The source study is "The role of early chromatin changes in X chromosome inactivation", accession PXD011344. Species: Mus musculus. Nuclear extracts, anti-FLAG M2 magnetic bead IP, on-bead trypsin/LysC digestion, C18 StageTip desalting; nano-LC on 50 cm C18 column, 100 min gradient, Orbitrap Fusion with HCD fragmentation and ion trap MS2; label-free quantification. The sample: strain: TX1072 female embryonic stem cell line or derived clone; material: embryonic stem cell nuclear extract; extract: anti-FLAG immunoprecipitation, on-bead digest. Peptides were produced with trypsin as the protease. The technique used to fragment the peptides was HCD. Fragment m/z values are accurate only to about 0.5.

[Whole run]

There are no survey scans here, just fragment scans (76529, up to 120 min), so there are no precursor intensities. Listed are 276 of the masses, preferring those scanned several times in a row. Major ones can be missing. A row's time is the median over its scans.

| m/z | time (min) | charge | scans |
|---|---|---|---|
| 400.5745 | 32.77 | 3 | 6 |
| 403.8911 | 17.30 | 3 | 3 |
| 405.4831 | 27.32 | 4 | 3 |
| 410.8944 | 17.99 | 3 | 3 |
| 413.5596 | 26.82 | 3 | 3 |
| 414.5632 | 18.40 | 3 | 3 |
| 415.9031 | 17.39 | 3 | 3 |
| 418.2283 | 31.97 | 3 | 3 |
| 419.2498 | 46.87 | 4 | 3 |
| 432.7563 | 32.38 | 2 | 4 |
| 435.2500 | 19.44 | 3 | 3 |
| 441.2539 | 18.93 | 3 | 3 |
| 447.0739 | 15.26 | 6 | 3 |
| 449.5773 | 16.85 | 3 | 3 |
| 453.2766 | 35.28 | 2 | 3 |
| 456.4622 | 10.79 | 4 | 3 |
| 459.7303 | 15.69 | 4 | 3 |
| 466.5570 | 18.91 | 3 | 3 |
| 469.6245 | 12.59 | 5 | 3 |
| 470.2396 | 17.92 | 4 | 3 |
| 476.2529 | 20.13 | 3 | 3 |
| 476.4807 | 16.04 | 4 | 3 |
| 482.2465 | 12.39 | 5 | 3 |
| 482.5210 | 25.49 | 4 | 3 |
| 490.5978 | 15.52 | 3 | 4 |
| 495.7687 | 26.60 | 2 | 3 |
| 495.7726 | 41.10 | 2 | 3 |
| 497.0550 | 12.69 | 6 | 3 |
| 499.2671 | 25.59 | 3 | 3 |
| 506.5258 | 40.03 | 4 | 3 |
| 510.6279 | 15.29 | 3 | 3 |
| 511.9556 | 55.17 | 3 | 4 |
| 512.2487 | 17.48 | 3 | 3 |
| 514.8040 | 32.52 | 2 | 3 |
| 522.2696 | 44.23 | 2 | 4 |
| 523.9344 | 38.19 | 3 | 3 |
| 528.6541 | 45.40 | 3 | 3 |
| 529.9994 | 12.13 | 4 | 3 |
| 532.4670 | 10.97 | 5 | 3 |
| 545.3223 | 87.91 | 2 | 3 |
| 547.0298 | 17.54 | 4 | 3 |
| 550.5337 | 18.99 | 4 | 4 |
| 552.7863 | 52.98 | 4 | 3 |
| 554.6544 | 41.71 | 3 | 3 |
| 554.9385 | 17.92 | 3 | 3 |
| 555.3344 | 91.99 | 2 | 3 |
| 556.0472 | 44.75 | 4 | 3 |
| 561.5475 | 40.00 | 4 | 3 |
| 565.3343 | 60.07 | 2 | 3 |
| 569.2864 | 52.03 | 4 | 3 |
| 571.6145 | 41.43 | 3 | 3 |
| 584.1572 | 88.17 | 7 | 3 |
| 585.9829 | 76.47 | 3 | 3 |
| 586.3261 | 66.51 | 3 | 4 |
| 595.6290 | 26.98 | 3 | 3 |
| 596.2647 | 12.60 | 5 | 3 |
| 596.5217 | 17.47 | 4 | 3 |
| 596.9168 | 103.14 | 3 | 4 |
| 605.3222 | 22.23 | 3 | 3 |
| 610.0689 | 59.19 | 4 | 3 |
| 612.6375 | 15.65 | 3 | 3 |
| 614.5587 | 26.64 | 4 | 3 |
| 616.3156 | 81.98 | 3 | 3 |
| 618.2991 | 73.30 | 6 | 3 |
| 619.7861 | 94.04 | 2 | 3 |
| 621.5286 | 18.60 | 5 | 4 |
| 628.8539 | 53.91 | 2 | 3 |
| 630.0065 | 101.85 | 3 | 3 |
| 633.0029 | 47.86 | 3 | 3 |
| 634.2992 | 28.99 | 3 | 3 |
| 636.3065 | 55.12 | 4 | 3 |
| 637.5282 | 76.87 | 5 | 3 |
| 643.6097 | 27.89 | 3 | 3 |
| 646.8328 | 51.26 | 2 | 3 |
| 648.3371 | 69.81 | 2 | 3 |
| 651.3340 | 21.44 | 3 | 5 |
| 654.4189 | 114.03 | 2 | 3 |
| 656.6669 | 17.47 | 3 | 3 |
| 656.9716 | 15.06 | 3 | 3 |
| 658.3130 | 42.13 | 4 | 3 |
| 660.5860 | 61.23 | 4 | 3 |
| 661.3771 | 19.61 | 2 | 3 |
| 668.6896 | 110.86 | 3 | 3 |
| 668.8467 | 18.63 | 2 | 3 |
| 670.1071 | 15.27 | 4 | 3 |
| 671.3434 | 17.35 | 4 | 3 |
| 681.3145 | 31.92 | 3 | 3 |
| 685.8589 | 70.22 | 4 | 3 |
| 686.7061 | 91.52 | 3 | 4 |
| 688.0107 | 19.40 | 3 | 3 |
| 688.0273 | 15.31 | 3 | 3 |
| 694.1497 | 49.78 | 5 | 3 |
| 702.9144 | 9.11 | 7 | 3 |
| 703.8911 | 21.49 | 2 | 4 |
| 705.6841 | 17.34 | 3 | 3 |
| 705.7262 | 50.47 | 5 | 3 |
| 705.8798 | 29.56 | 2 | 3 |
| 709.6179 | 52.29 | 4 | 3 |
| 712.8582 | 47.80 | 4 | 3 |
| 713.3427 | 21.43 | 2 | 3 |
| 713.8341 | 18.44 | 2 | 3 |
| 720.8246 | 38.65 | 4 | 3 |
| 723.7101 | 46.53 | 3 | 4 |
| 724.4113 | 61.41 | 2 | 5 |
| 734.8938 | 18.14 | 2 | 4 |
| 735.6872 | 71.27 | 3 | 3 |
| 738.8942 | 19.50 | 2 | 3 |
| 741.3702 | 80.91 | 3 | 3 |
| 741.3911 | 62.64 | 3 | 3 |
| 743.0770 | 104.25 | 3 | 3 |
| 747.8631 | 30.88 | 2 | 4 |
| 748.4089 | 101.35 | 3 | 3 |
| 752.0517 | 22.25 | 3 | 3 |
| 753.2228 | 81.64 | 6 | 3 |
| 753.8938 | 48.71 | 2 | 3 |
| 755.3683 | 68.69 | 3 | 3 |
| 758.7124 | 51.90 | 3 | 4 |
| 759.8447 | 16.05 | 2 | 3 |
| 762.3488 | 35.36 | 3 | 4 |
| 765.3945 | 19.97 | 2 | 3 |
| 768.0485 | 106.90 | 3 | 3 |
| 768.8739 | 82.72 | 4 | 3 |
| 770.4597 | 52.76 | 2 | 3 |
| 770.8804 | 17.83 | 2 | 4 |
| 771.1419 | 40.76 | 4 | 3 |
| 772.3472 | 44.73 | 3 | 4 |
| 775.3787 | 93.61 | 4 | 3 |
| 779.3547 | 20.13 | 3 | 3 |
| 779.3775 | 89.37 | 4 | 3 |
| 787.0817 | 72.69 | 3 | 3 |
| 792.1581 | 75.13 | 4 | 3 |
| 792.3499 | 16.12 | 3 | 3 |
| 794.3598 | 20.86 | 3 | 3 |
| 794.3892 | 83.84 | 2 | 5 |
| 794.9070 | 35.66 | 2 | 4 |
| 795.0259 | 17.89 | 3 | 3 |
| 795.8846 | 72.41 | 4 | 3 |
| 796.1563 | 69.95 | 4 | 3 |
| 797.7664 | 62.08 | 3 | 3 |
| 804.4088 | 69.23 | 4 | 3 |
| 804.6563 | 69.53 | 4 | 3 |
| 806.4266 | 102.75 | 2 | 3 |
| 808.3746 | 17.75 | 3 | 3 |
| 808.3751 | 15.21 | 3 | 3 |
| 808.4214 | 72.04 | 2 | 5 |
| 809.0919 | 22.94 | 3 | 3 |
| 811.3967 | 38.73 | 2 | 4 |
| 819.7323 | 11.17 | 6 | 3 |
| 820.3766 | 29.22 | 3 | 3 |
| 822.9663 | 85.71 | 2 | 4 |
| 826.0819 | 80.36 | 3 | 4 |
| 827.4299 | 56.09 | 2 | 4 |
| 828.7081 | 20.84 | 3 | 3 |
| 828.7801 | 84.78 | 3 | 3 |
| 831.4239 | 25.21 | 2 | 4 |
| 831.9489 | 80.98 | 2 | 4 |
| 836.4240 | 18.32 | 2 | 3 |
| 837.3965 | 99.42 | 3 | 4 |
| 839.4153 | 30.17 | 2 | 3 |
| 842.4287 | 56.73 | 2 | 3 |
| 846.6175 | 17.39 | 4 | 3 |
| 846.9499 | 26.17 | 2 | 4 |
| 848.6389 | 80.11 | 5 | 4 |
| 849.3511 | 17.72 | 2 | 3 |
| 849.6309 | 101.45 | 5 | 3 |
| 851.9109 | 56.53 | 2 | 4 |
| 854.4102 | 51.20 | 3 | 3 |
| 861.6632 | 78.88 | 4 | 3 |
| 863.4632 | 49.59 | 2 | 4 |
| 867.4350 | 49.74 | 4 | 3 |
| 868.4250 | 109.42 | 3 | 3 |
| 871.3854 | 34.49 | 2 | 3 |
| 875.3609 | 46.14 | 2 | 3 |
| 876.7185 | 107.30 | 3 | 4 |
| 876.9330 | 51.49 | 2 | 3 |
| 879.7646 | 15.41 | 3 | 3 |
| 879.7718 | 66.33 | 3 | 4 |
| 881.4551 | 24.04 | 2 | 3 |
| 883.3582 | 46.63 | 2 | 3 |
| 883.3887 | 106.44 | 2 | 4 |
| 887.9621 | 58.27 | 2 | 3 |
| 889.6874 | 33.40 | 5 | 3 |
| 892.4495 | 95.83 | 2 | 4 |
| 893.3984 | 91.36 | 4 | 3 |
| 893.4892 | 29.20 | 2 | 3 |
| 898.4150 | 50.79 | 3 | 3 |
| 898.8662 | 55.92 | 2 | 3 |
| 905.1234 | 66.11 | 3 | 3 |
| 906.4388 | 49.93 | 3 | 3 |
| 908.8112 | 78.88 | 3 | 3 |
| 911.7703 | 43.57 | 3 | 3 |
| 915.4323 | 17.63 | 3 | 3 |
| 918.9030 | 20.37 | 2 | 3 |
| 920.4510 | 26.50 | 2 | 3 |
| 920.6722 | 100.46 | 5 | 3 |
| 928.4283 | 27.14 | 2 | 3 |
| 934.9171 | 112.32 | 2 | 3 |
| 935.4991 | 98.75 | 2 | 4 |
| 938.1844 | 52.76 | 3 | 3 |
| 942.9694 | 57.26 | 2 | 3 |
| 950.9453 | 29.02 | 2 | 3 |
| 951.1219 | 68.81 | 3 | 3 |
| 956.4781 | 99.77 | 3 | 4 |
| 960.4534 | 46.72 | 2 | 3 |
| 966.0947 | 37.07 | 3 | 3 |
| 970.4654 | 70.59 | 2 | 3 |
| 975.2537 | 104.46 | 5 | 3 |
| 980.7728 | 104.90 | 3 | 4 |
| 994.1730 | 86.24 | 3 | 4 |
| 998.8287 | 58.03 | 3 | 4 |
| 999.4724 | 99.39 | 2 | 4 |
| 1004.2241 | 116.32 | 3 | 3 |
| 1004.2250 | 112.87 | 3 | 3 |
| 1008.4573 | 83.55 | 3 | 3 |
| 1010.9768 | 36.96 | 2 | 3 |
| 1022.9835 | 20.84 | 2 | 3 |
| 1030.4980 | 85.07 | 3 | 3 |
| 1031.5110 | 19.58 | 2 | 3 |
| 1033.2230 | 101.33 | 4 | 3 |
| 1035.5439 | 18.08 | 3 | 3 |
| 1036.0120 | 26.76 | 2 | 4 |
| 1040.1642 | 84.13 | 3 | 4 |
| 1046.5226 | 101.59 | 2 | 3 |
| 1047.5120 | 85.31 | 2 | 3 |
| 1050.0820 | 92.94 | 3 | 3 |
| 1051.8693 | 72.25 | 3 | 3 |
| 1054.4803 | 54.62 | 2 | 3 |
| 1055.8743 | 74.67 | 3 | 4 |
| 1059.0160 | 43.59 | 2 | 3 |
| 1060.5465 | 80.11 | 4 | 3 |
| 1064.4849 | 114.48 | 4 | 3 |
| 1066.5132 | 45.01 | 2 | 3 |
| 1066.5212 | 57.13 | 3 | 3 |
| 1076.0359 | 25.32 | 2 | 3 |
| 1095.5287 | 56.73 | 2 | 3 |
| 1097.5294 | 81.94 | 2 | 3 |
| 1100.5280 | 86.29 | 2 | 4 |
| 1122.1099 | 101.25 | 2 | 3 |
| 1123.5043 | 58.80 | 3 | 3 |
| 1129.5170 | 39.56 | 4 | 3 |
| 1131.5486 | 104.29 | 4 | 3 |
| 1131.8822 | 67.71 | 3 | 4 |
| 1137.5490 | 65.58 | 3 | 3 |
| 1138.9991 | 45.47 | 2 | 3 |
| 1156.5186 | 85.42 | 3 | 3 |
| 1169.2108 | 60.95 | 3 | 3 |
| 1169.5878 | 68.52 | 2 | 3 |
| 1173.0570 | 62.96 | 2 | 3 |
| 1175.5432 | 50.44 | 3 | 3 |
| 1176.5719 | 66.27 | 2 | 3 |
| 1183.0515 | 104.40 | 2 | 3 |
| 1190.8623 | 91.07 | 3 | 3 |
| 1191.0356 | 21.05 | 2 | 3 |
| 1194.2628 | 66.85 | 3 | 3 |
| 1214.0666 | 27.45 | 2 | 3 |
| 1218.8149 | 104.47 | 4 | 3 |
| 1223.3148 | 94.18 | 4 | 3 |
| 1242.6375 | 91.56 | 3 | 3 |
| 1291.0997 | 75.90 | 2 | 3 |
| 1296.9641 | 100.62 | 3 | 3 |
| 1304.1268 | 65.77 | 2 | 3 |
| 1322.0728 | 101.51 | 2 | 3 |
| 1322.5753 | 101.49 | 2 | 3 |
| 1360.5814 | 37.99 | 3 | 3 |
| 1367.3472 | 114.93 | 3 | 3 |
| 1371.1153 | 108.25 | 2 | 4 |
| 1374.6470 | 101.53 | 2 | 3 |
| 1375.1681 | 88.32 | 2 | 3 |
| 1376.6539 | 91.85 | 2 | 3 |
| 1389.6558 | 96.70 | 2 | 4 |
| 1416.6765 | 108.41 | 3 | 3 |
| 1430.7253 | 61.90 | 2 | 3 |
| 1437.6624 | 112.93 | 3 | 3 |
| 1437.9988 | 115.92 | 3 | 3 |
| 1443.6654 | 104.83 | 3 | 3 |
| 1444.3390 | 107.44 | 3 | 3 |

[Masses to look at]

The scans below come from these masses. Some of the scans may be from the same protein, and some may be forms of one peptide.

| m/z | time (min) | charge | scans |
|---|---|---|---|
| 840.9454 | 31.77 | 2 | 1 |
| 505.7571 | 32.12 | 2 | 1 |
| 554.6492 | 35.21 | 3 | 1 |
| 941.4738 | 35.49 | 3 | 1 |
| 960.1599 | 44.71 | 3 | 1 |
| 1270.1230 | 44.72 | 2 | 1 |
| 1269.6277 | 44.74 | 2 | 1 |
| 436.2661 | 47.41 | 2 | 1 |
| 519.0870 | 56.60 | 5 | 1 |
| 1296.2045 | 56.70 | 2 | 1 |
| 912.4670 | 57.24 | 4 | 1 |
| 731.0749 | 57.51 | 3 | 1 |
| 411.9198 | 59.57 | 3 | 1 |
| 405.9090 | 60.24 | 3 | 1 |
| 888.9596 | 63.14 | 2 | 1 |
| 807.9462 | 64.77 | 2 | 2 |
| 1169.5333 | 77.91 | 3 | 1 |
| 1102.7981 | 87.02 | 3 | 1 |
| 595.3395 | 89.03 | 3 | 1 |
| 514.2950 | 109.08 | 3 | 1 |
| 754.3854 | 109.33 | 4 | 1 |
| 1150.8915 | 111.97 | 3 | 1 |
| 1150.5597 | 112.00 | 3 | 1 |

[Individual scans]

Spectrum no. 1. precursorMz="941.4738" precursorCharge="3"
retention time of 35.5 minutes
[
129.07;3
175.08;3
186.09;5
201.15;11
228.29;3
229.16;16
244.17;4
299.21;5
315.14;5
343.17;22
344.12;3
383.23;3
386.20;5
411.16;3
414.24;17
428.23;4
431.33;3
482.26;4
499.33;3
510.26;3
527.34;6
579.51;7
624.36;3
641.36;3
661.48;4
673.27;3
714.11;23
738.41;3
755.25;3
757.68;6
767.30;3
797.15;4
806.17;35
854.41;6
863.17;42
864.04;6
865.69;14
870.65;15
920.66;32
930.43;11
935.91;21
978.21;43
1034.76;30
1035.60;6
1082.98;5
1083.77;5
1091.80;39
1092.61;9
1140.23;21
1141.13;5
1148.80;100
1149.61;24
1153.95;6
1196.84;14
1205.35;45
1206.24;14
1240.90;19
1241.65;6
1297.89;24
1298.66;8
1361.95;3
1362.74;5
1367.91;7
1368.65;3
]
Leading candidate: VENALNNLDDNPSPGDRQSLLEKQR
Match probability: 99%
Protein: Protein Shroom2 (Shroom2, A2ALU4)
Peaks accounted for: y20++ 1148.80, y21++ 1205.35, y17++ 978.21, y15++ 863.17, y19++ 1091.80, y14++ 806.17, y16++ 920.66, y18++ 1034.76, y23++ 1297.89, y12++ 714.11, b3 343.17, prec-H2O+++ 935.91, y22++ 1240.90, b4 414.24, b2 229.16, y23+++ 865.69, b22++ 1196.84, a2 201.15, y9++ 579.51, b5 527.34, y13++ 757.68, a4 386.20, a3 315.14, b7 755.25, y1 175.08, y3 431.33, b6-NH3 624.36, b6 641.36, b5-NH3 510.26, y5 673.27

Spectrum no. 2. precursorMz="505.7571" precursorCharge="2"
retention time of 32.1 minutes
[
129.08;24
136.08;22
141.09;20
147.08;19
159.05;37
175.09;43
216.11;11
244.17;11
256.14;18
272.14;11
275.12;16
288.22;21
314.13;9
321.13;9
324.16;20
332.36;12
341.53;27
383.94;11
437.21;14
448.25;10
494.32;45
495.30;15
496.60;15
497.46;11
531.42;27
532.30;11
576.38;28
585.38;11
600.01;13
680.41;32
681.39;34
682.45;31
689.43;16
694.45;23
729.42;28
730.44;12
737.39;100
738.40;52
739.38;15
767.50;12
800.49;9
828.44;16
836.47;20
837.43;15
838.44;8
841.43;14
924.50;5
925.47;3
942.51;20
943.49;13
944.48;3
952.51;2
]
Leading candidate: SSVGWGVYR
Match probability: 99%
Protein: Rho guanine nucleotide exchange factor 17 (Arhgef17, Q80U35)
Peaks accounted for: y6 737.39, y6 M+1 738.40, y4 494.32, y1 or b2 175.09, imm(W) 159.05, y5 680.41, imm(Y) 136.08, y7 836.47, a2 147.08, b3-H2O 256.14, y4 M+1 495.30, y3 437.21, y2-NH3 321.13

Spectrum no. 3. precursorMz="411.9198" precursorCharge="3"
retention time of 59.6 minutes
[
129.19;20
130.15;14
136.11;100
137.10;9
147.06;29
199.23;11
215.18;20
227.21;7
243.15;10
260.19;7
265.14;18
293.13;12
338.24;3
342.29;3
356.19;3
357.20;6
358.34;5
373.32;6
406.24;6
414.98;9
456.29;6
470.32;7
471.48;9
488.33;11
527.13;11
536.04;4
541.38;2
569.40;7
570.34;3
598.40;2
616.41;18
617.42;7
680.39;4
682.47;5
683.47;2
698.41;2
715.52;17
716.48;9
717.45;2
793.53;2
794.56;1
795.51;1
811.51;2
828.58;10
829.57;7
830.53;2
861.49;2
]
Leading candidate: YELLVKDLLK
Match probability: 99%
Protein: Rho guanine nucleotide exchange factor 17 (Arhgef17, Q80U35)
Peaks accounted for: imm(Y) 136.11, y1 147.06, y1-H2O 129.19, a2 265.14, y5 616.41, y6 715.52, b2 293.13, y4 488.33, y7 828.58, y2-NH3 243.15, y7++ 414.98, y6 M+1 716.48, y8++ 471.48, y5 M+1 617.42, y7 M+1 829.57, y4-H2O 470.32, y2 260.19, y3 373.32, b3 406.24, y3-NH3 356.19, b7 861.49

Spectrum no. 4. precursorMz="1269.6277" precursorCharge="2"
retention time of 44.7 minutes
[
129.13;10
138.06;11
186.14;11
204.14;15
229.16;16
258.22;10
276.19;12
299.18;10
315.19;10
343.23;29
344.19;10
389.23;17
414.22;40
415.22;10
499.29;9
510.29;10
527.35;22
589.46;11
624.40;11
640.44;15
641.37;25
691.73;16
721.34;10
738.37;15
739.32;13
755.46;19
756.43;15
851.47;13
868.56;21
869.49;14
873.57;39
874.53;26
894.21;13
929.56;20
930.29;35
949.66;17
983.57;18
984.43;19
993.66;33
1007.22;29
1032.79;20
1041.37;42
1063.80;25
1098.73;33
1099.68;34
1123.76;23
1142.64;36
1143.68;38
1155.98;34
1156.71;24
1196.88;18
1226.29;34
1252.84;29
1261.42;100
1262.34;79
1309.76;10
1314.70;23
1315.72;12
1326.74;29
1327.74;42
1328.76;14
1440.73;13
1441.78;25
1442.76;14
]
Compared with scan 1, this peptide measures about 284.16 Da lighter. Recurring here: that scan's b2, b3, b4, b5, b6 and b7. Moved by the same mass, divided by the ion's charge: scan 1's y5 to 389.23 (y3 here), y19++ to 949.66 (y17++ here), y22++ to 1098.73 (y20++ here), y23++ to 1155.98 (y21++ here).
Leading candidate: VENALNNLDDNPSPGDRQSLLEK
Match probability: 99%
Protein: Protein Shroom2 (Shroom2, A2ALU4)
Peaks accounted for: b4 414.22, y7 873.57, y10 1142.64, y21++ 1155.98, y20++ 1098.73, b3 343.23, y12 1326.74, y7 M+1 874.53, b6 641.37, b5 527.35, b8 868.56, b7 755.46, b9 983.57, y3 389.23, y17++ 949.66, b2 229.16, b7-NH3 738.37, b8 M+1 869.49, y13 1440.73, b8-NH3 851.47, y2 276.19, y5 589.46, b6-NH3 624.40, y1-H2O 129.13, b5-NH3 510.29, b4 M+1 415.22, a3 315.19, y2-H2O 258.22, y12-NH3 or b12 1309.76, a5 499.29

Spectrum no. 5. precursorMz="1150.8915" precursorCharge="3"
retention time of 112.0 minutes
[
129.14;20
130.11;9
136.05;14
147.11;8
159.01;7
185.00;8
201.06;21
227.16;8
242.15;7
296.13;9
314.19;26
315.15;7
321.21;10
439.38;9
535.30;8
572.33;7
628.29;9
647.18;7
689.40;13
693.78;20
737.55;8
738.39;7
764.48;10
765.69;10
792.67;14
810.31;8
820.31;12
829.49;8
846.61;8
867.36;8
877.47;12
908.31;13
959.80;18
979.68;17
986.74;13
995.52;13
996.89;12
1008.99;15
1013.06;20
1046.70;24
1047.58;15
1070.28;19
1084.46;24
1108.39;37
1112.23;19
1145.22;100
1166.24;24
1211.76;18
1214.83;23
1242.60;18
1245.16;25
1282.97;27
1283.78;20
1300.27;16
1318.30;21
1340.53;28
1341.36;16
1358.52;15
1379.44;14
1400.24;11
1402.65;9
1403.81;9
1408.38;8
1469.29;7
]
Leading candidate: EALLSSAVDHGSDEARFWQ[Deamidated]DLMNIAGTTLSSK
Match probability: 10%
Competing matches: EALLSSAVDHGSDEARFWQDLMN[Deamidated]IAGTTLSSK [10%]; EALLSSAVDHGSDEARFWQDLMNIAGTTLSSK picked at isotope +1 [5%]
Protein: T-complex protein 1 subunit beta (Cct2, P80314), if the peptide is right
Peaks accounted for (first sequence): prec-H2O+++ 1145.22, b3 314.19, y22++ 1214.83, b2 201.06, y7 693.78, b18++ 986.74, y9 877.47, b16++ 820.31, y8 764.48, y3 321.21, y9++ 439.38, b26++ 1408.38, y5 535.30, y1 147.11, y27++ 1469.29, imm(W) 159.01

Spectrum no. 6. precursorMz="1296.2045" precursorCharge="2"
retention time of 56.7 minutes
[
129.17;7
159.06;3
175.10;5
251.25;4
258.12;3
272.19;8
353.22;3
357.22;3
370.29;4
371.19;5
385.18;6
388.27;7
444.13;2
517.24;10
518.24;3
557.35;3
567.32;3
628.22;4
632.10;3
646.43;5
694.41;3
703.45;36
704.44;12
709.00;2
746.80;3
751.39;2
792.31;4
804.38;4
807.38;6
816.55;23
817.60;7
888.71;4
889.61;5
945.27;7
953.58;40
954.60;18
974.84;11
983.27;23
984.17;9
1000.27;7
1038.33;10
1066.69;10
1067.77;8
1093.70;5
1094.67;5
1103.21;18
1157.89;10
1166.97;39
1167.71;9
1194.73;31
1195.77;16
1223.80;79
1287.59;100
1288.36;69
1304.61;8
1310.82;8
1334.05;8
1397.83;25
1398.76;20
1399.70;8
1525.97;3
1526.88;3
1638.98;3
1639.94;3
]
Leading candidate: SALIIEQRELEDKIHLGEEQLK
Match probability: 99%
Protein: Protein Shroom2 (Shroom2, A2ALU4)
Peaks accounted for: prec-H2O++ 1287.59, y8 953.58, b20++ 1166.97, y6 703.45, y10 1194.73, b12 1397.83, y16++ 983.27, y7 816.55, b12 M+1 1398.76, y8 M+1 954.60, y10 M+1 1195.77, y6 M+1 704.44, y9 1066.69, b18++ 1038.33, b20-H2O++ 1157.89, y4 517.24, b3 272.19, y9 M+1 1067.77, y7 M+1 817.60, y1-H2O 129.17, y3 388.27, b4 385.18, y5 646.43, y3-H2O 370.29, y4 M+1 518.24, b13 M+1 1526.88, b2 159.06, b14 M+1 1639.94, b13 1525.97, b14 1638.98

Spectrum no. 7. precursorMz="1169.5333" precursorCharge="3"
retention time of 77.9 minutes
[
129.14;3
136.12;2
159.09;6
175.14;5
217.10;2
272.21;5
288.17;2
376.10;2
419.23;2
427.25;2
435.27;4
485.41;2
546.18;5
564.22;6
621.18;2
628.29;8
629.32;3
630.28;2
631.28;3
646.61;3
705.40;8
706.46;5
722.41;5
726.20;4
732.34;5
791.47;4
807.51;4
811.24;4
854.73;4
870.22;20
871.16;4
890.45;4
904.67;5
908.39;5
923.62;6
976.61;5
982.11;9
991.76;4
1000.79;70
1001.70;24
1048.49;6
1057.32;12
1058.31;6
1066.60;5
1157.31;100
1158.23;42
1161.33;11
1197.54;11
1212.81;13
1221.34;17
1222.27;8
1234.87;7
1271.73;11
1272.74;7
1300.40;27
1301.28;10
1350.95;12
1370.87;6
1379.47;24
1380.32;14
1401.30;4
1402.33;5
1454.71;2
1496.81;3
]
Leading candidate: TSMDEWGTGTQPCLPGPQESLRPMSDTGGAPFR
Match probability: 99%
Protein: Rho guanine nucleotide exchange factor 17 (Arhgef17, Q80U35)
Peaks accounted for: y22++ 1157.31, y19++ 1000.79, y25++ or b24++ 1300.40, y27++ 1379.47, y23++ 1221.34, y26++ 1350.95, y20++ 1057.32, y24++ 1271.73, y28+++ 982.11, y7 705.40, b5 564.22, imm(W) 159.09, y17++ 923.62, b5-H2O 546.18, y1 175.14, b8 908.39, b10 1066.60, b6-H2O 732.34, b4 435.27, y3 419.23

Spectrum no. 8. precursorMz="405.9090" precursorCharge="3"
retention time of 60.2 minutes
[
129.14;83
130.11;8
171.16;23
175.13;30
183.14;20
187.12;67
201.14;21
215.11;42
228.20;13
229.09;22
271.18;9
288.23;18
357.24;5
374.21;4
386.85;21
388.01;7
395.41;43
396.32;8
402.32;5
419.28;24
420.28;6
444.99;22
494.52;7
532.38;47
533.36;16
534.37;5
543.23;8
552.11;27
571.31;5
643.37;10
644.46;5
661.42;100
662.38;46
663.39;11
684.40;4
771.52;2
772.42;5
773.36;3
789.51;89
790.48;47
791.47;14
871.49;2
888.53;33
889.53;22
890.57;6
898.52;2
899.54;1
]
Leading candidate: LDVVKELMLR
Match probability: 99%
Protein: N-alpha-acetyltransferase 25, NatB auxiliary subunit (Naa25, Q8BWZ3)
Peaks accounted for: y5 661.42, y6 789.51, y6 M+1 790.48, y4 532.38, y5 M+1 662.38, y6++ 395.41, y7 888.53, y1 175.13, y9++ 552.11, y3 419.28, b2 229.09, y7++ 444.99, y7 M+1 889.53, a2 201.14, y2 288.23, y4 M+1 533.36, y5-H2O 643.37, y2-NH3 271.18, y8++ 494.52, y3 M+1 420.28, y6-NH3 772.42, y5-H2O M+1 644.46, y3-NH3 402.32, b6 684.40, y7-NH3 871.49, y6-H2O 771.52

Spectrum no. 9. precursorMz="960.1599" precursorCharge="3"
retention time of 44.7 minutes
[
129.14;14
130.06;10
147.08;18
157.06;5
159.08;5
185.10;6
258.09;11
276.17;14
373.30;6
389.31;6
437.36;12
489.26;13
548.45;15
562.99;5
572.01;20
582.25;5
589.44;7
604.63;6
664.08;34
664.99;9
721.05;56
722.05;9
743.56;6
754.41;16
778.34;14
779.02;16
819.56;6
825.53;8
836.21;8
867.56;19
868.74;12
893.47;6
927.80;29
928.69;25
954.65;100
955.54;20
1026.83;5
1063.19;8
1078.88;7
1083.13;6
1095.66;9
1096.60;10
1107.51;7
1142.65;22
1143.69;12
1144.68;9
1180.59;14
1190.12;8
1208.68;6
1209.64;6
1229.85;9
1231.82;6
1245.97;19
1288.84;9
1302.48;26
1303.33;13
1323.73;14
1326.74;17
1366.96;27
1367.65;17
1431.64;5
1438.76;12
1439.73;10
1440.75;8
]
Compared with scan 4, the neutral mass is about 340.22 Da heavier. Recurring here: that scan's y2, y3, y5, y10 and y12. Moved by the same mass: scan 4's b4 to 754.41 (b7 here), b5 to 867.56 (b8 here), b7 to 1095.66 (b10 here), b8 to 1208.68 (b11 here), b9 to 1323.73 (b12 here).
Leading candidate: LARVENALNNLDDNPSPGDRQSLLEK
Match probability: 99%
Protein: Protein Shroom2 (Shroom2, A2ALU4)
Peaks accounted for: y13++ 721.05, y12++ 664.08, b25++ 1366.96, b24++ 1302.48, y10 1142.65, y10++ 572.01, b8 867.56, b23++ 1245.97, y1 147.08, y12 1326.74, b7 754.41, b10++ 548.45, y1-H2O 129.14, y14++ 778.34, b12 1323.73, y2 276.17, b13 1438.76, y7++ 437.36, b8 M+1 868.74, y10 M+1 1143.69, y2-H2O 258.09, b13 M+1 1439.73, b10 1095.66, y19++ 1063.19, y15++ 836.21, b15++ 825.53, y5 589.44, b11 1208.68, b2 185.10, y3 389.31, a2 157.06

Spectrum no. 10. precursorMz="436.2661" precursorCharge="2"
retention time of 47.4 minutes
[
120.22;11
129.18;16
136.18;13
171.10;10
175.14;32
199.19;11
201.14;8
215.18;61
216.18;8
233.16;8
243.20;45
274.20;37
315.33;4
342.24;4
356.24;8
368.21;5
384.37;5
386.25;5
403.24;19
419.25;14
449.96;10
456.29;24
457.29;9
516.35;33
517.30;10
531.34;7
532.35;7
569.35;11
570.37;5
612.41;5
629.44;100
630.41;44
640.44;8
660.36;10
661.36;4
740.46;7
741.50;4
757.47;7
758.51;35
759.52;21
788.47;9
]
Leading candidate: [Acetyl]-AELIQKK
Match probability: 35%
Competing matches: [Acetyl]-AEILQKK [35%]
These differ only by I and L, which have the same mass.
Protein: Poly(A) polymerase gamma (Papolg, Q6PCL9) (or a close relative), if the peptide is right
Peaks accounted for (first sequence): y5 629.44, a2 215.18, b2 243.20, y5 M+1 630.41, y6 758.51, y4 516.35, y6 M+1 759.52, y3 403.24, y1-H2O 129.18, a5 569.35, y4 M+1 517.30, b3 356.24, y6-H2O 740.46, y5-NH3 612.41, y3-NH3 386.25, y5++ 315.33

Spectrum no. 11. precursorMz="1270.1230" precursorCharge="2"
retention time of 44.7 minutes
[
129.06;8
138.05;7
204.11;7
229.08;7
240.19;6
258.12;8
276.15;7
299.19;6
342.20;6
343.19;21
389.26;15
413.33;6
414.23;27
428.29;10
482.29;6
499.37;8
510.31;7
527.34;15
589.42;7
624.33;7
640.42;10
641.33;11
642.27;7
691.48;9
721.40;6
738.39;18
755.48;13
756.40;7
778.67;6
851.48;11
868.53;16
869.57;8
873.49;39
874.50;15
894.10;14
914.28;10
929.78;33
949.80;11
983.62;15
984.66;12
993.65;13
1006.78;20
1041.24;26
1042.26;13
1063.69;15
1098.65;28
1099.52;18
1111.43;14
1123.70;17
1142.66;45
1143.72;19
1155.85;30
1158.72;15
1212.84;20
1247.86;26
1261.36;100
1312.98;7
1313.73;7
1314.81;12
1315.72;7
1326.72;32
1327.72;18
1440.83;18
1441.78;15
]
Compared with scan 4, the neutral mass is about 0.99 Da heavier. Shared peaks include scan 4's b6, b7, b8, b9, y2, y3, y5 and y21++.
Leading candidate: VENALNNLDDNPSPGDRQ[Deamidated]SLLEK
Match probability: 50%
Competing matches: VENALNNLDDN[Deamidated]PSPGDRQSLLEK [15%]; VENALN[Deamidated]NLDDNPSPGDRQSLLEK [5%]; VENALNN[Deamidated]LDDNPSPGDRQSLLEK [5%]
The fragments leave the site open.
Protein: Protein Shroom2 (Shroom2, A2ALU4), if the peptide is right
Peaks accounted for (first sequence): prec-H2O++ 1261.36, y21++ 1155.85, b10 1098.65, b4 414.23, b3 343.19, y12 1327.72, b10 M+1 1099.52, b7-NH3 738.39, b8 868.53, y19++ 1063.69, b9 983.62, y13 1441.78, b5 527.34, y3 389.26, b7 755.48, b6 641.33, b8-NH3 851.48, b8 M+1 869.57, y2-H2O 258.12, a5 499.37, y1-H2O 129.06, y5 589.42, b7 M+1 756.40, y2 276.15, b2 229.08, b5-NH3 510.31, b6-NH3 624.33, y13++ 721.40

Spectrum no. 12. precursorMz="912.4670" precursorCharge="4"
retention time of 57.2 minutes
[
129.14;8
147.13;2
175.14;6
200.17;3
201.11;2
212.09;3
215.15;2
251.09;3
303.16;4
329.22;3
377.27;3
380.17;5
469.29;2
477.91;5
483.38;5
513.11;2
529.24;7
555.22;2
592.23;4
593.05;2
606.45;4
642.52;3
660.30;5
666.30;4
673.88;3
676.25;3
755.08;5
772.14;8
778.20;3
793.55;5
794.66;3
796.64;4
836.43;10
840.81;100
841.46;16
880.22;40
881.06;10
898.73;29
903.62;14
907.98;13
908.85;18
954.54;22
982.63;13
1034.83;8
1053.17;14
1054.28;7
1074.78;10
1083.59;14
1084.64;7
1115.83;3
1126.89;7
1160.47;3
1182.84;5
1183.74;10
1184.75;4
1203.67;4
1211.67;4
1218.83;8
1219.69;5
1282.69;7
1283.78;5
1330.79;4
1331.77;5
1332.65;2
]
Leading candidate: [Acetyl]-MDPRPSRPAAGATQGVGLQGDFLAKEPQSLPEQR
Match probability: 90%
Protein: Pleckstrin homology domain containing, family G (with RhoGef domain) member 4 (Plekhg4, A0A1L1SU27)
Peaks accounted for: b26+++ 898.73, y8 954.54, y9 1083.59, b21++ 1053.17, prec-H2O++++ 907.98, y13++ 772.14, b24++ 1218.83, y9 M+1 1084.64, y4 529.24, y1 175.14, y8++ 477.91, y2 303.16, y10++ 606.45, y10 1211.67, y5 642.52

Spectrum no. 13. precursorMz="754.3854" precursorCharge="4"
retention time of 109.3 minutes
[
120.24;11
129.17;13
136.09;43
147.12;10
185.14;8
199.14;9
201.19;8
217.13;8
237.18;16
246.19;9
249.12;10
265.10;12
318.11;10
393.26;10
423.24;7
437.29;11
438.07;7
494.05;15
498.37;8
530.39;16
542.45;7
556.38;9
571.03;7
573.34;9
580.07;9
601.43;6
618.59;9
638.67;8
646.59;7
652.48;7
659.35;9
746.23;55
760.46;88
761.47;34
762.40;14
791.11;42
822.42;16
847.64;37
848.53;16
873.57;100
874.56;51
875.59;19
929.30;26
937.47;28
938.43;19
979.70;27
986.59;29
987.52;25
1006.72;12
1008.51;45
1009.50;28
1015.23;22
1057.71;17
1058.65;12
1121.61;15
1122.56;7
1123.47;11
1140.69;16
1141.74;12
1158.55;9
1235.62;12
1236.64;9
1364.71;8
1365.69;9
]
Leading candidate: ERIVFDILATYLSEENLADYEHFVK
Match probability: 99%
Protein: Protein Shroom2 (Shroom2, A2ALU4)
Peaks accounted for: b7 873.57, b6 760.46, b7 M+1 874.56, y8 1008.51, imm(Y) 136.09, y13++ 791.11, y14++ 847.64, b8 986.59, y8 M+1 1009.50, y7 937.47, y16++ 979.70, y15++ 929.30, y17++ 1015.23, y7 M+1 938.43, b9 1057.71, y4 530.39, y6 822.42, b10-H2O 1140.69, y9 1121.61, b8++ 494.05, y1-H2O 129.17, y10 1235.62, b9 M+1 1058.65, b10-H2O M+1 1141.74, b7++ 437.29, imm(F) 120.24, y1 147.12, y3 393.26, b10 1158.55, y2 246.19, y5 659.35, y10 M+1 1236.64, b10++ 580.07, y10++ 618.59, y11 1364.71, b4 498.37, y9 M+1 1122.56

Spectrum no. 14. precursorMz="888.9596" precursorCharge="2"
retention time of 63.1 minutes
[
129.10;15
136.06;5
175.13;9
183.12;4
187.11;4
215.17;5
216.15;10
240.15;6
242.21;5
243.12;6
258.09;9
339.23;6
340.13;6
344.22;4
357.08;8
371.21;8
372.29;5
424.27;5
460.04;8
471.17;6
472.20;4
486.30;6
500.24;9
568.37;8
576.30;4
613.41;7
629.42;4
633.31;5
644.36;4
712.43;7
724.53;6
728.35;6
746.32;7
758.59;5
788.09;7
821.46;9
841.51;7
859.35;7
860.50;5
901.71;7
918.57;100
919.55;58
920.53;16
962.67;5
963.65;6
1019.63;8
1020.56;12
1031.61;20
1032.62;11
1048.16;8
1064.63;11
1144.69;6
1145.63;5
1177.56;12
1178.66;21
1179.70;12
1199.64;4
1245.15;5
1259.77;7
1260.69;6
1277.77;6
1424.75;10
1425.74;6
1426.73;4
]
Leading candidate: GSAGACADLLPPGVGPAPAR
Match probability: 99%
Protein: Wilms tumor protein 1-interacting protein (Wtip, Q7TQJ8)
Peaks accounted for: y10 918.57, y10 M+1 919.55, y11 1031.61, y11 M+1 1032.62, b3 216.15, y1 175.13, y9 821.46, b7-H2O 500.24, y6 568.37, y10++ 460.04, y13 1259.77, b9 746.32, b10 859.35, b10-H2O 841.51, y8 724.53, y13 M+1 1260.69, y12 1144.69, b9-H2O 728.35, b8 633.31, y12 M+1 1145.63, b5 344.22

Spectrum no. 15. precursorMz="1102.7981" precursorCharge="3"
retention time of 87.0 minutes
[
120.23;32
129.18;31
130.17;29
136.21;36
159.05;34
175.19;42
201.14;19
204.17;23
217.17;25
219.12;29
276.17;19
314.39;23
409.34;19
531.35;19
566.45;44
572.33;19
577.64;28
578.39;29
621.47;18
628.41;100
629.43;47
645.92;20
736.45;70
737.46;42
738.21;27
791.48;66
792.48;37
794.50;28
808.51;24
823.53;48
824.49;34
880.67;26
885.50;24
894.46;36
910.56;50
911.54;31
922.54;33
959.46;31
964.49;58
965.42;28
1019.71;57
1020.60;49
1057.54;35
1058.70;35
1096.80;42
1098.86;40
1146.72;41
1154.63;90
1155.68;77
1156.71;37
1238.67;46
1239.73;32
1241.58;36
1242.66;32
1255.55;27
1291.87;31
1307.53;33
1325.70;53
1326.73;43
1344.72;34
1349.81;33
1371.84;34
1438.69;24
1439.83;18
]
Leading candidate: FAFQDDSFDRENSSWECSPFSSPETSRF picked at isotope +1
Match probability: 75%
Competing matches: FAFQDDSFDREN[Deamidated]SSWECSPFSSPETSRF [10%]
The 1 Da shift has two readings: isotope or deamidation.
Protein: Mitochondrial fission regulator 2 (Mtfr2, Q8VED8)
Peaks accounted for (first sequence): y10 1154.63, y10 M+1 1155.68, y6 736.45, y8 910.56, y7 823.53, y6 M+1 737.46, prec-H2O+++ 1096.80, y11 1241.58, y9 1057.54, y12 1344.72, imm(W) 159.05, y11 M+1 1242.66, imm(F) 120.23, y8 M+1 911.54, y22++ 1291.87, b2 219.12, b7-NH3 794.50, b2-H2O 201.14, y3 409.34, y11++ or y5-H2O 621.47

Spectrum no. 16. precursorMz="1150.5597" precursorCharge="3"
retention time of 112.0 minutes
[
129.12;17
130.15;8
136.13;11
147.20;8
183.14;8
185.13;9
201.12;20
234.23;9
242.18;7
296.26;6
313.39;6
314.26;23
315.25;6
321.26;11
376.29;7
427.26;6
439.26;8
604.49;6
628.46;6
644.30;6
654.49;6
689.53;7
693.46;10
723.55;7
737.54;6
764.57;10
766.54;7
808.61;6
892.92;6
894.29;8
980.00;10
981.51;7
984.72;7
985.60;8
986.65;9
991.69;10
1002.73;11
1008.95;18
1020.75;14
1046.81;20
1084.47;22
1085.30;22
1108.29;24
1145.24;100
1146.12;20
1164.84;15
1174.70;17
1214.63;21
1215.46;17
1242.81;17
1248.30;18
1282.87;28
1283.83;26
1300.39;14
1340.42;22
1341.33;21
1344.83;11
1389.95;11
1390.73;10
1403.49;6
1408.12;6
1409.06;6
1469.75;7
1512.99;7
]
Leading candidate: EALLSSAVDHGSDEARFWQDLMNIAGTTLSSK
Match probability: 99%
Protein: T-complex protein 1 subunit beta (Cct2, P80314)
Peaks accounted for: y23++ 1282.87, b20++ 1108.29, b3 314.26, y24++ 1340.42, b2 201.12, y28+++ 1008.95, y1-H2O 129.12, b21++ 1164.84, y25++ 1389.95, y3 321.26, y8 764.57, y10 991.69, y7 693.46, b18++ 986.65, y2 234.23, y1 147.20, b2-H2O 183.14, y9++ 439.26, y17++ 984.72, y19+++ 723.55, b7-H2O 654.49, b26++ 1408.12, b4 427.26, b3-H2O 296.26

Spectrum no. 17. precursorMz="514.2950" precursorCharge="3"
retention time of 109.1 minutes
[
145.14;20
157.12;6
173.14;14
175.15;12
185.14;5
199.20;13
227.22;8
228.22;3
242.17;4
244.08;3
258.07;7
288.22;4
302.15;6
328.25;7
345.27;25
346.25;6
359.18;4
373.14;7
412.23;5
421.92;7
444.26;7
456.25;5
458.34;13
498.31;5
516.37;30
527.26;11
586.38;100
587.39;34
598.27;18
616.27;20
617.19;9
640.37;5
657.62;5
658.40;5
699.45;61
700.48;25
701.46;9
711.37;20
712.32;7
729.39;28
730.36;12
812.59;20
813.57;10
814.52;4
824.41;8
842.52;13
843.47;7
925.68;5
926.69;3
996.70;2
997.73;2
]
Leading candidate: TAADDAALLLAGLGLR
Match probability: 99%
Protein: Wilms tumor protein 1-interacting protein (Wtip, Q7TQJ8)
Peaks accounted for: y6 586.38, y7 699.45, y6 M+1 587.39, b8 729.39, y3 345.27, y7 M+1 700.48, y8 812.59, b8-H2O or y15-H2O++ 711.37, a2 145.14, b7 616.27, b7-H2O 598.27, b2 173.14, y4 458.34, b9 842.52, b8 M+1 730.36, y1 175.15, b6-H2O 527.26, y8 M+1 813.57, b7 M+1 617.19, b9-H2O 824.41, b9++ 421.92, y3-NH3 328.25, b9 M+1 843.47, y1-H2O 157.12, y13-H2O++ 640.37, b5-H2O 456.25, y5-NH3 498.31, y9 925.68, b4 359.18, y2 288.22, y9 M+1 926.69, b3 244.08, y10 996.70

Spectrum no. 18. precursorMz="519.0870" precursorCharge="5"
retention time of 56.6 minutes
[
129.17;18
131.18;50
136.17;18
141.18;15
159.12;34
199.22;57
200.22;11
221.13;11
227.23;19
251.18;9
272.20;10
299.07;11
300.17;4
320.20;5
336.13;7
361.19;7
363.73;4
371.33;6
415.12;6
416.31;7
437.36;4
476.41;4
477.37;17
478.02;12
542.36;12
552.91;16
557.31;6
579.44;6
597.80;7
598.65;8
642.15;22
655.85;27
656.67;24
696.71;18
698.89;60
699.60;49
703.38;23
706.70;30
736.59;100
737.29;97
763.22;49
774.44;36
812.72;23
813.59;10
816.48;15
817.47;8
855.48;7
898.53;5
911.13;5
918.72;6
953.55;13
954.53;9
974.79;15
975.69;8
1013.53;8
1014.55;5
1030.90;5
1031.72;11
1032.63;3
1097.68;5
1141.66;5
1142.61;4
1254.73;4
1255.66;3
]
The same neutral mass as scan 6, in a different charge state and at about the same time. The peaks in common include scan 6's b2, b3, y6, y7 and y8.
Leading candidate: SALIIEQRELEDKIHLGEEQLK
Match probability: 99%
Protein: Protein Shroom2 (Shroom2, A2ALU4)
Peaks accounted for: y18+++ 736.59, y17+++ 698.89, a2 131.18, b12++ 699.60, b13++ 763.22, y19+++ 774.44, b2 159.12, y11++ or y16+++ 655.85, y6 703.38, b11++ 642.15, y1-H2O 129.17, y8++ 477.37, y7 816.48, b2-H2O 141.18, y8 953.55, b3 272.20, y8 M+1 954.53, y7 M+1 817.47, y10++ 597.80, y3-NH3 371.33, y11+++ 437.36

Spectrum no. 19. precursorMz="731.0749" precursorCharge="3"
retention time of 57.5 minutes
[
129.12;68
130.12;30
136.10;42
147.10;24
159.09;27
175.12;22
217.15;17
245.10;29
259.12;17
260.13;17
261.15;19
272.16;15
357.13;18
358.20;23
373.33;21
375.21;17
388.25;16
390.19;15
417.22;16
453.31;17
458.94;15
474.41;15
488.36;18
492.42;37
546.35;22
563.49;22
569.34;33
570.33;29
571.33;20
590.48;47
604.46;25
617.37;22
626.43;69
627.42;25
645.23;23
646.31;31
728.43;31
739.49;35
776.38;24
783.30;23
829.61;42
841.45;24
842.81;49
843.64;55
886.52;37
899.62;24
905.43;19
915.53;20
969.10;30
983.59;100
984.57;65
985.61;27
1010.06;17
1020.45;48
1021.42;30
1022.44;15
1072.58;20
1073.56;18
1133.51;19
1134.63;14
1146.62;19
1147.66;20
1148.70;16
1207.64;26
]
Leading candidate: RFIEKEIQYPFLGPVPTR picked at isotope +1
Match probability: 99%
Protein: N-alpha-acetyltransferase 25, NatB auxiliary subunit (Naa25, Q8BWZ3)
Peaks accounted for: y9 983.59, y6 626.43, a1 129.12, y9 M+1 984.57, imm(Y) 136.10, y8 886.52, y9++ 492.42, y7 739.49, y5 569.34, b9 1207.64, y6 M+1 627.42, b9++ 604.46, y1 175.12, b4 546.35, y3 373.33, y10 1146.62, y2-NH3 259.12, b3 417.22, b7++ 458.94

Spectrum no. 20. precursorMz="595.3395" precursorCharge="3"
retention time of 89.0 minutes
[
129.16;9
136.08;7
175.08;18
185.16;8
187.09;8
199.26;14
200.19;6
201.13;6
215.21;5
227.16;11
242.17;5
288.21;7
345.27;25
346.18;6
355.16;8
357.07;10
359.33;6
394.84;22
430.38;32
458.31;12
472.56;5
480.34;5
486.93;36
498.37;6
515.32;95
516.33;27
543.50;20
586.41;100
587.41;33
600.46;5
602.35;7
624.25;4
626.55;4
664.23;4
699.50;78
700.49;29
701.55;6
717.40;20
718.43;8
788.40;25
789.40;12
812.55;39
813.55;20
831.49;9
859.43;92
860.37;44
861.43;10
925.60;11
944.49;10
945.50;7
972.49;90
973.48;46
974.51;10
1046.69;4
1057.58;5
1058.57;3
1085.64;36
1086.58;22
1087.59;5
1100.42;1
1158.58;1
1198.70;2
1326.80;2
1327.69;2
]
Relative to scan 17, this peptide measures about 243.13 Da heavier. Recurring here: that scan's y1, y2, y4, y6, y7, y8 and y9. Moved by the same mass, divided by the ion's charge: scan 17's b4 to 602.35 (b6 here), b7 to 859.43 (b9 here), b8 to 972.49 (b10 here), b9 to 1085.64 (b11 here), b9++ to 543.50 (b11++ here).
Leading candidate: SRTAADDAALLLAGLGLR
Match probability: 99%
Protein: Wilms tumor protein 1-interacting protein (Wtip, Q7TQJ8)
Peaks accounted for: y6 586.41, y5 515.32, b9 859.43, b10 972.49, y7 699.50, b10 M+1 973.48, b9 M+1 860.37, y8 812.55, b11 1085.64, b10++ 486.93, y6 M+1 587.41, b9++ 430.38, y7 M+1 700.49, y5 M+1 516.33, y3 or b3 345.27, b8 788.40, b11 M+1 1086.58, b8++ 394.84, b7 717.40, y8 M+1 813.55, b11++ 543.50, y1 175.08, b8 M+1 789.40, y4 458.31, y9 925.60, b2-NH3 227.16, a10 944.49, b7 M+1 718.43, y2 288.21, b6 602.35, b7++ 359.33, y5-NH3 498.37, b13-H2O++ 626.55, b14 1326.80, b14 M+1 1327.69, b12 1198.70

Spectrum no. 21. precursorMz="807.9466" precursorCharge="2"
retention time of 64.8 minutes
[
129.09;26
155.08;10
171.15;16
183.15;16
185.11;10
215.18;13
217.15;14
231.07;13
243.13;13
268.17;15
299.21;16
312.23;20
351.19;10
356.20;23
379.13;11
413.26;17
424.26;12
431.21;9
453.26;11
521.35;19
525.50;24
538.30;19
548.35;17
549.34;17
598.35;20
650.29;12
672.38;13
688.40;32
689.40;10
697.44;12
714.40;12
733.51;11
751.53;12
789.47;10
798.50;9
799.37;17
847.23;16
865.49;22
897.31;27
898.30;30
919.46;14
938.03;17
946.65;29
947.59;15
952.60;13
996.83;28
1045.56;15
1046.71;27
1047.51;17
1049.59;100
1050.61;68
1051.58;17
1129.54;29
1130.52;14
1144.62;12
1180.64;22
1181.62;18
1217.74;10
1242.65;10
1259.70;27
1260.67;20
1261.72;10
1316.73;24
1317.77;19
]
Leading candidate: LGQGPLPSPAVHVTEL
Match probability: 99%
Protein: Wilms tumor protein 1-interacting protein (Wtip, Q7TQJ8)
Peaks accounted for: y10 1049.59, y10 M+1 1050.61, y12 1259.70, y10++ 525.50, y13 1316.73, b4 356.20, y8 865.49, y12 M+1 1260.67, y5 598.35, a6 538.30, y13 M+1 1317.77, b6-H2O 548.35, b3 299.21, b2 171.15, y2-H2O 243.13, y9 952.60, y11-H2O 1144.62, y6 697.44, y15++ 751.53, b5 453.26

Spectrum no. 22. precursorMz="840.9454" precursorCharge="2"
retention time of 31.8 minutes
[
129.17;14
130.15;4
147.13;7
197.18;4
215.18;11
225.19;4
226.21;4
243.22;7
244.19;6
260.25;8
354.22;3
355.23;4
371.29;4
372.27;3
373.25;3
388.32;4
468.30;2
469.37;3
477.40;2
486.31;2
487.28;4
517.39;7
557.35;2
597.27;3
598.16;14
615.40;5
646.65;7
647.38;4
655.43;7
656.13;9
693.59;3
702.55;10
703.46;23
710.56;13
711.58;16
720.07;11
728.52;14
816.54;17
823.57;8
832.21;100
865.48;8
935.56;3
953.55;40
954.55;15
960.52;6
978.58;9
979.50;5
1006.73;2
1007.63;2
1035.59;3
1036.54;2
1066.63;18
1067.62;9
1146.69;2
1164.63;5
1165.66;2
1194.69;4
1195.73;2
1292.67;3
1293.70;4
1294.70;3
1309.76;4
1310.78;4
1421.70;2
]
Against scan 6, the neutral mass is about 910.52 Da lighter. Recurring here: that scan's y3, y4, y6, y7, y8, y9 and y10. Moved by the same mass: that scan's b12 to 487.28 (b4 here), b13 to 615.40 (b5 here), b14 to 728.52 (b6 here).
Leading candidate: ELEDKIHLGEEQLK
Match probability: 99%
Protein: Protein Shroom2 (Shroom2, A2ALU4)
Peaks accounted for: prec-H2O++ 832.21, y8 953.55, y6 703.46, y9 1066.63, y7 816.54, y8 M+1 954.55, y10++ 598.16, b6 728.52, y1-H2O 129.17, b6-H2O 710.56, a2 215.18, y12++ 720.07, b12-H2O++ 702.55, b8 978.58, y9 M+1 1067.62, b7 865.48, y2 260.25, y11++ 655.43, y1 147.13, y4 517.39, b8-H2O 960.52, b8 M+1 979.50, b5 615.40, b10 1164.63, y11 1309.76, b2-H2O 225.19, b11 1293.70, y10 1194.69, b4 487.28, y3 388.32, b3-NH3 355.23, y11 M+1 1310.78, y3-NH3 371.29, y8-H2O 935.56, b3 372.27, b9 1035.59, y11-NH3 1292.67, b3-H2O 354.22, b11 M+1 1294.70, b4-H2O 469.37, b5-H2O 597.27, b10-H2O 1146.69, b10 M+1 1165.66, b9 M+1 1036.54, y8++ 477.40, y10 M+1 1195.73

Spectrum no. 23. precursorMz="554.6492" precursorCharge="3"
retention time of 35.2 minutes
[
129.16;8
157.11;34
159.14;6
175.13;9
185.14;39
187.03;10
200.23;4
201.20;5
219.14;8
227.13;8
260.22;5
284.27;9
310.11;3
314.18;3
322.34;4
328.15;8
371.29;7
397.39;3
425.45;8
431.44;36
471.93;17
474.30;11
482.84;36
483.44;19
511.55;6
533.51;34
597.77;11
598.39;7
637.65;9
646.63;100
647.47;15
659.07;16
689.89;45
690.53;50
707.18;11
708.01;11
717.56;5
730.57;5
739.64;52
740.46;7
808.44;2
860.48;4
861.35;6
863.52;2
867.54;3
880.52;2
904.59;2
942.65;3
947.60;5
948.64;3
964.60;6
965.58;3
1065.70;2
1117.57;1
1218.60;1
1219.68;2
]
Leading candidate: ALVSPETPPTPGALRR
Match probability: 99%
Protein: Rho guanine nucleotide exchange factor 17 (Arhgef17, Q80U35)
Peaks accounted for: y12++ 646.63, y14++ 739.64, y13++ 689.89, b2 185.14, y9++ 482.84, y12+++ 431.44, y10++ 533.51, a2 or y1-H2O 157.11, y11++ 597.77, y1 175.13, y12-H2O++ 637.65, b3 284.27, b4 371.29, y9 964.60, y14-H2O++ 730.57, y9-NH3 947.60, y9+++ 322.34, y2-NH3 314.18, y9-NH3 M+1 948.64, y9 M+1 965.58, y8 867.54, y10 1065.70, b13 1218.60

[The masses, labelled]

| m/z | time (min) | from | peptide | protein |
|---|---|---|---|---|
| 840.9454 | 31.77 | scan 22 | ELEDKIHLGEEQLK | Shroom2 |
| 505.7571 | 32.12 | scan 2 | SSVGWGVYR | Arhgef17 |
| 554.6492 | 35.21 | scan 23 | ALVSPETPPTPGALRR | Arhgef17 |
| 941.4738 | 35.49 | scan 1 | VENALNNLDDNPSPGDRQSLLEKQR | Shroom2 |
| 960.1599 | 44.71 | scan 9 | LARVENALNNLDDNPSPGDRQSLLEK | Shroom2 |
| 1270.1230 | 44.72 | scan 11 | VENALNNLDDNPSPGDRQ[Deamidated]SLLEK (uncertain) | Shroom2, if the peptide is right |
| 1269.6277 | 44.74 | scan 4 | VENALNNLDDNPSPGDRQSLLEK | Shroom2 |
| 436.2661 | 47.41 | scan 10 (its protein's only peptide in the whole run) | [Acetyl]-AELIQKK (only a guess) | Papolg (or a close relative), if the peptide is right (rests on one peptide) |
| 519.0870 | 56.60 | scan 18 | SALIIEQRELEDKIHLGEEQLK | Shroom2 |
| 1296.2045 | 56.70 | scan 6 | SALIIEQRELEDKIHLGEEQLK | Shroom2 |
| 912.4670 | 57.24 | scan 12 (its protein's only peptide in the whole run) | [Acetyl]-MDPRPSRPAAGATQGVGLQGDFLAKEPQSLPEQR | Plekhg4 (rests on one peptide) |
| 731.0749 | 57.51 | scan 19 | RFIEKEIQYPFLGPVPTR picked at isotope +1 | Naa25 |
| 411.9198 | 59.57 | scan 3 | YELLVKDLLK | Arhgef17 |
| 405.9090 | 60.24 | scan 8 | LDVVKELMLR | Naa25 |
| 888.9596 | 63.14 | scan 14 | GSAGACADLLPPGVGPAPAR | Wtip |
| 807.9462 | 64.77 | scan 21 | LGQGPLPSPAVHVTEL | Wtip |
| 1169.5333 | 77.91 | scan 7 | TSMDEWGTGTQPCLPGPQESLRPMSDTGGAPFR | Arhgef17 |
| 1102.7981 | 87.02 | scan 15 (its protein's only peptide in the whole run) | FAFQDDSFDRENSSWECSPFSSPETSRF picked at isotope +1 (uncertain) | Mtfr2 (rests on one peptide) |
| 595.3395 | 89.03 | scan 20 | SRTAADDAALLLAGLGLR | Wtip |
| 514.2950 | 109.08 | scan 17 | TAADDAALLLAGLGLR | Wtip |
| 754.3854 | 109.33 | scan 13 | ERIVFDILATYLSEENLADYEHFVK | Shroom2 |
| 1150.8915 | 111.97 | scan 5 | EALLSSAVDHGSDEARFWQ[Deamidated]DLMNIAGTTLSSK (only a guess) | Cct2, if the peptide is right |
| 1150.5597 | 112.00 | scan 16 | EALLSSAVDHGSDEARFWQDLMNIAGTTLSSK | Cct2 |

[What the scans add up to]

- Scans 1, 4, 6, 9, 13, 18 and 22: 6 peptides of Protein Shroom2 (Shroom2, A2ALU4). These scans cover residues 1374-1401, 1421-1445 and 1448-1469 of its 1481 residues. Scan 11 may belong here too.
- Scans 2, 3, 7 and 23: 4 peptides of Rho guanine nucleotide exchange factor 17 (Arhgef17, Q80U35). These scans cover residues 333-365, 403-411, 686-701 and 1209-1218 of its 2057 residues.
- Scans 8 and 19: 2 peptides of N-alpha-acetyltransferase 25, NatB auxiliary subunit (Naa25, Q8BWZ3). These scans cover residues 436-445 and 743-760 of its 972 residues.
- Scans 14, 17, 20 and 21: 4 peptides of Wilms tumor protein 1-interacting protein (Wtip, Q7TQJ8). These scans cover residues 4-21, 120-139 and 383-398 of its 398 residues.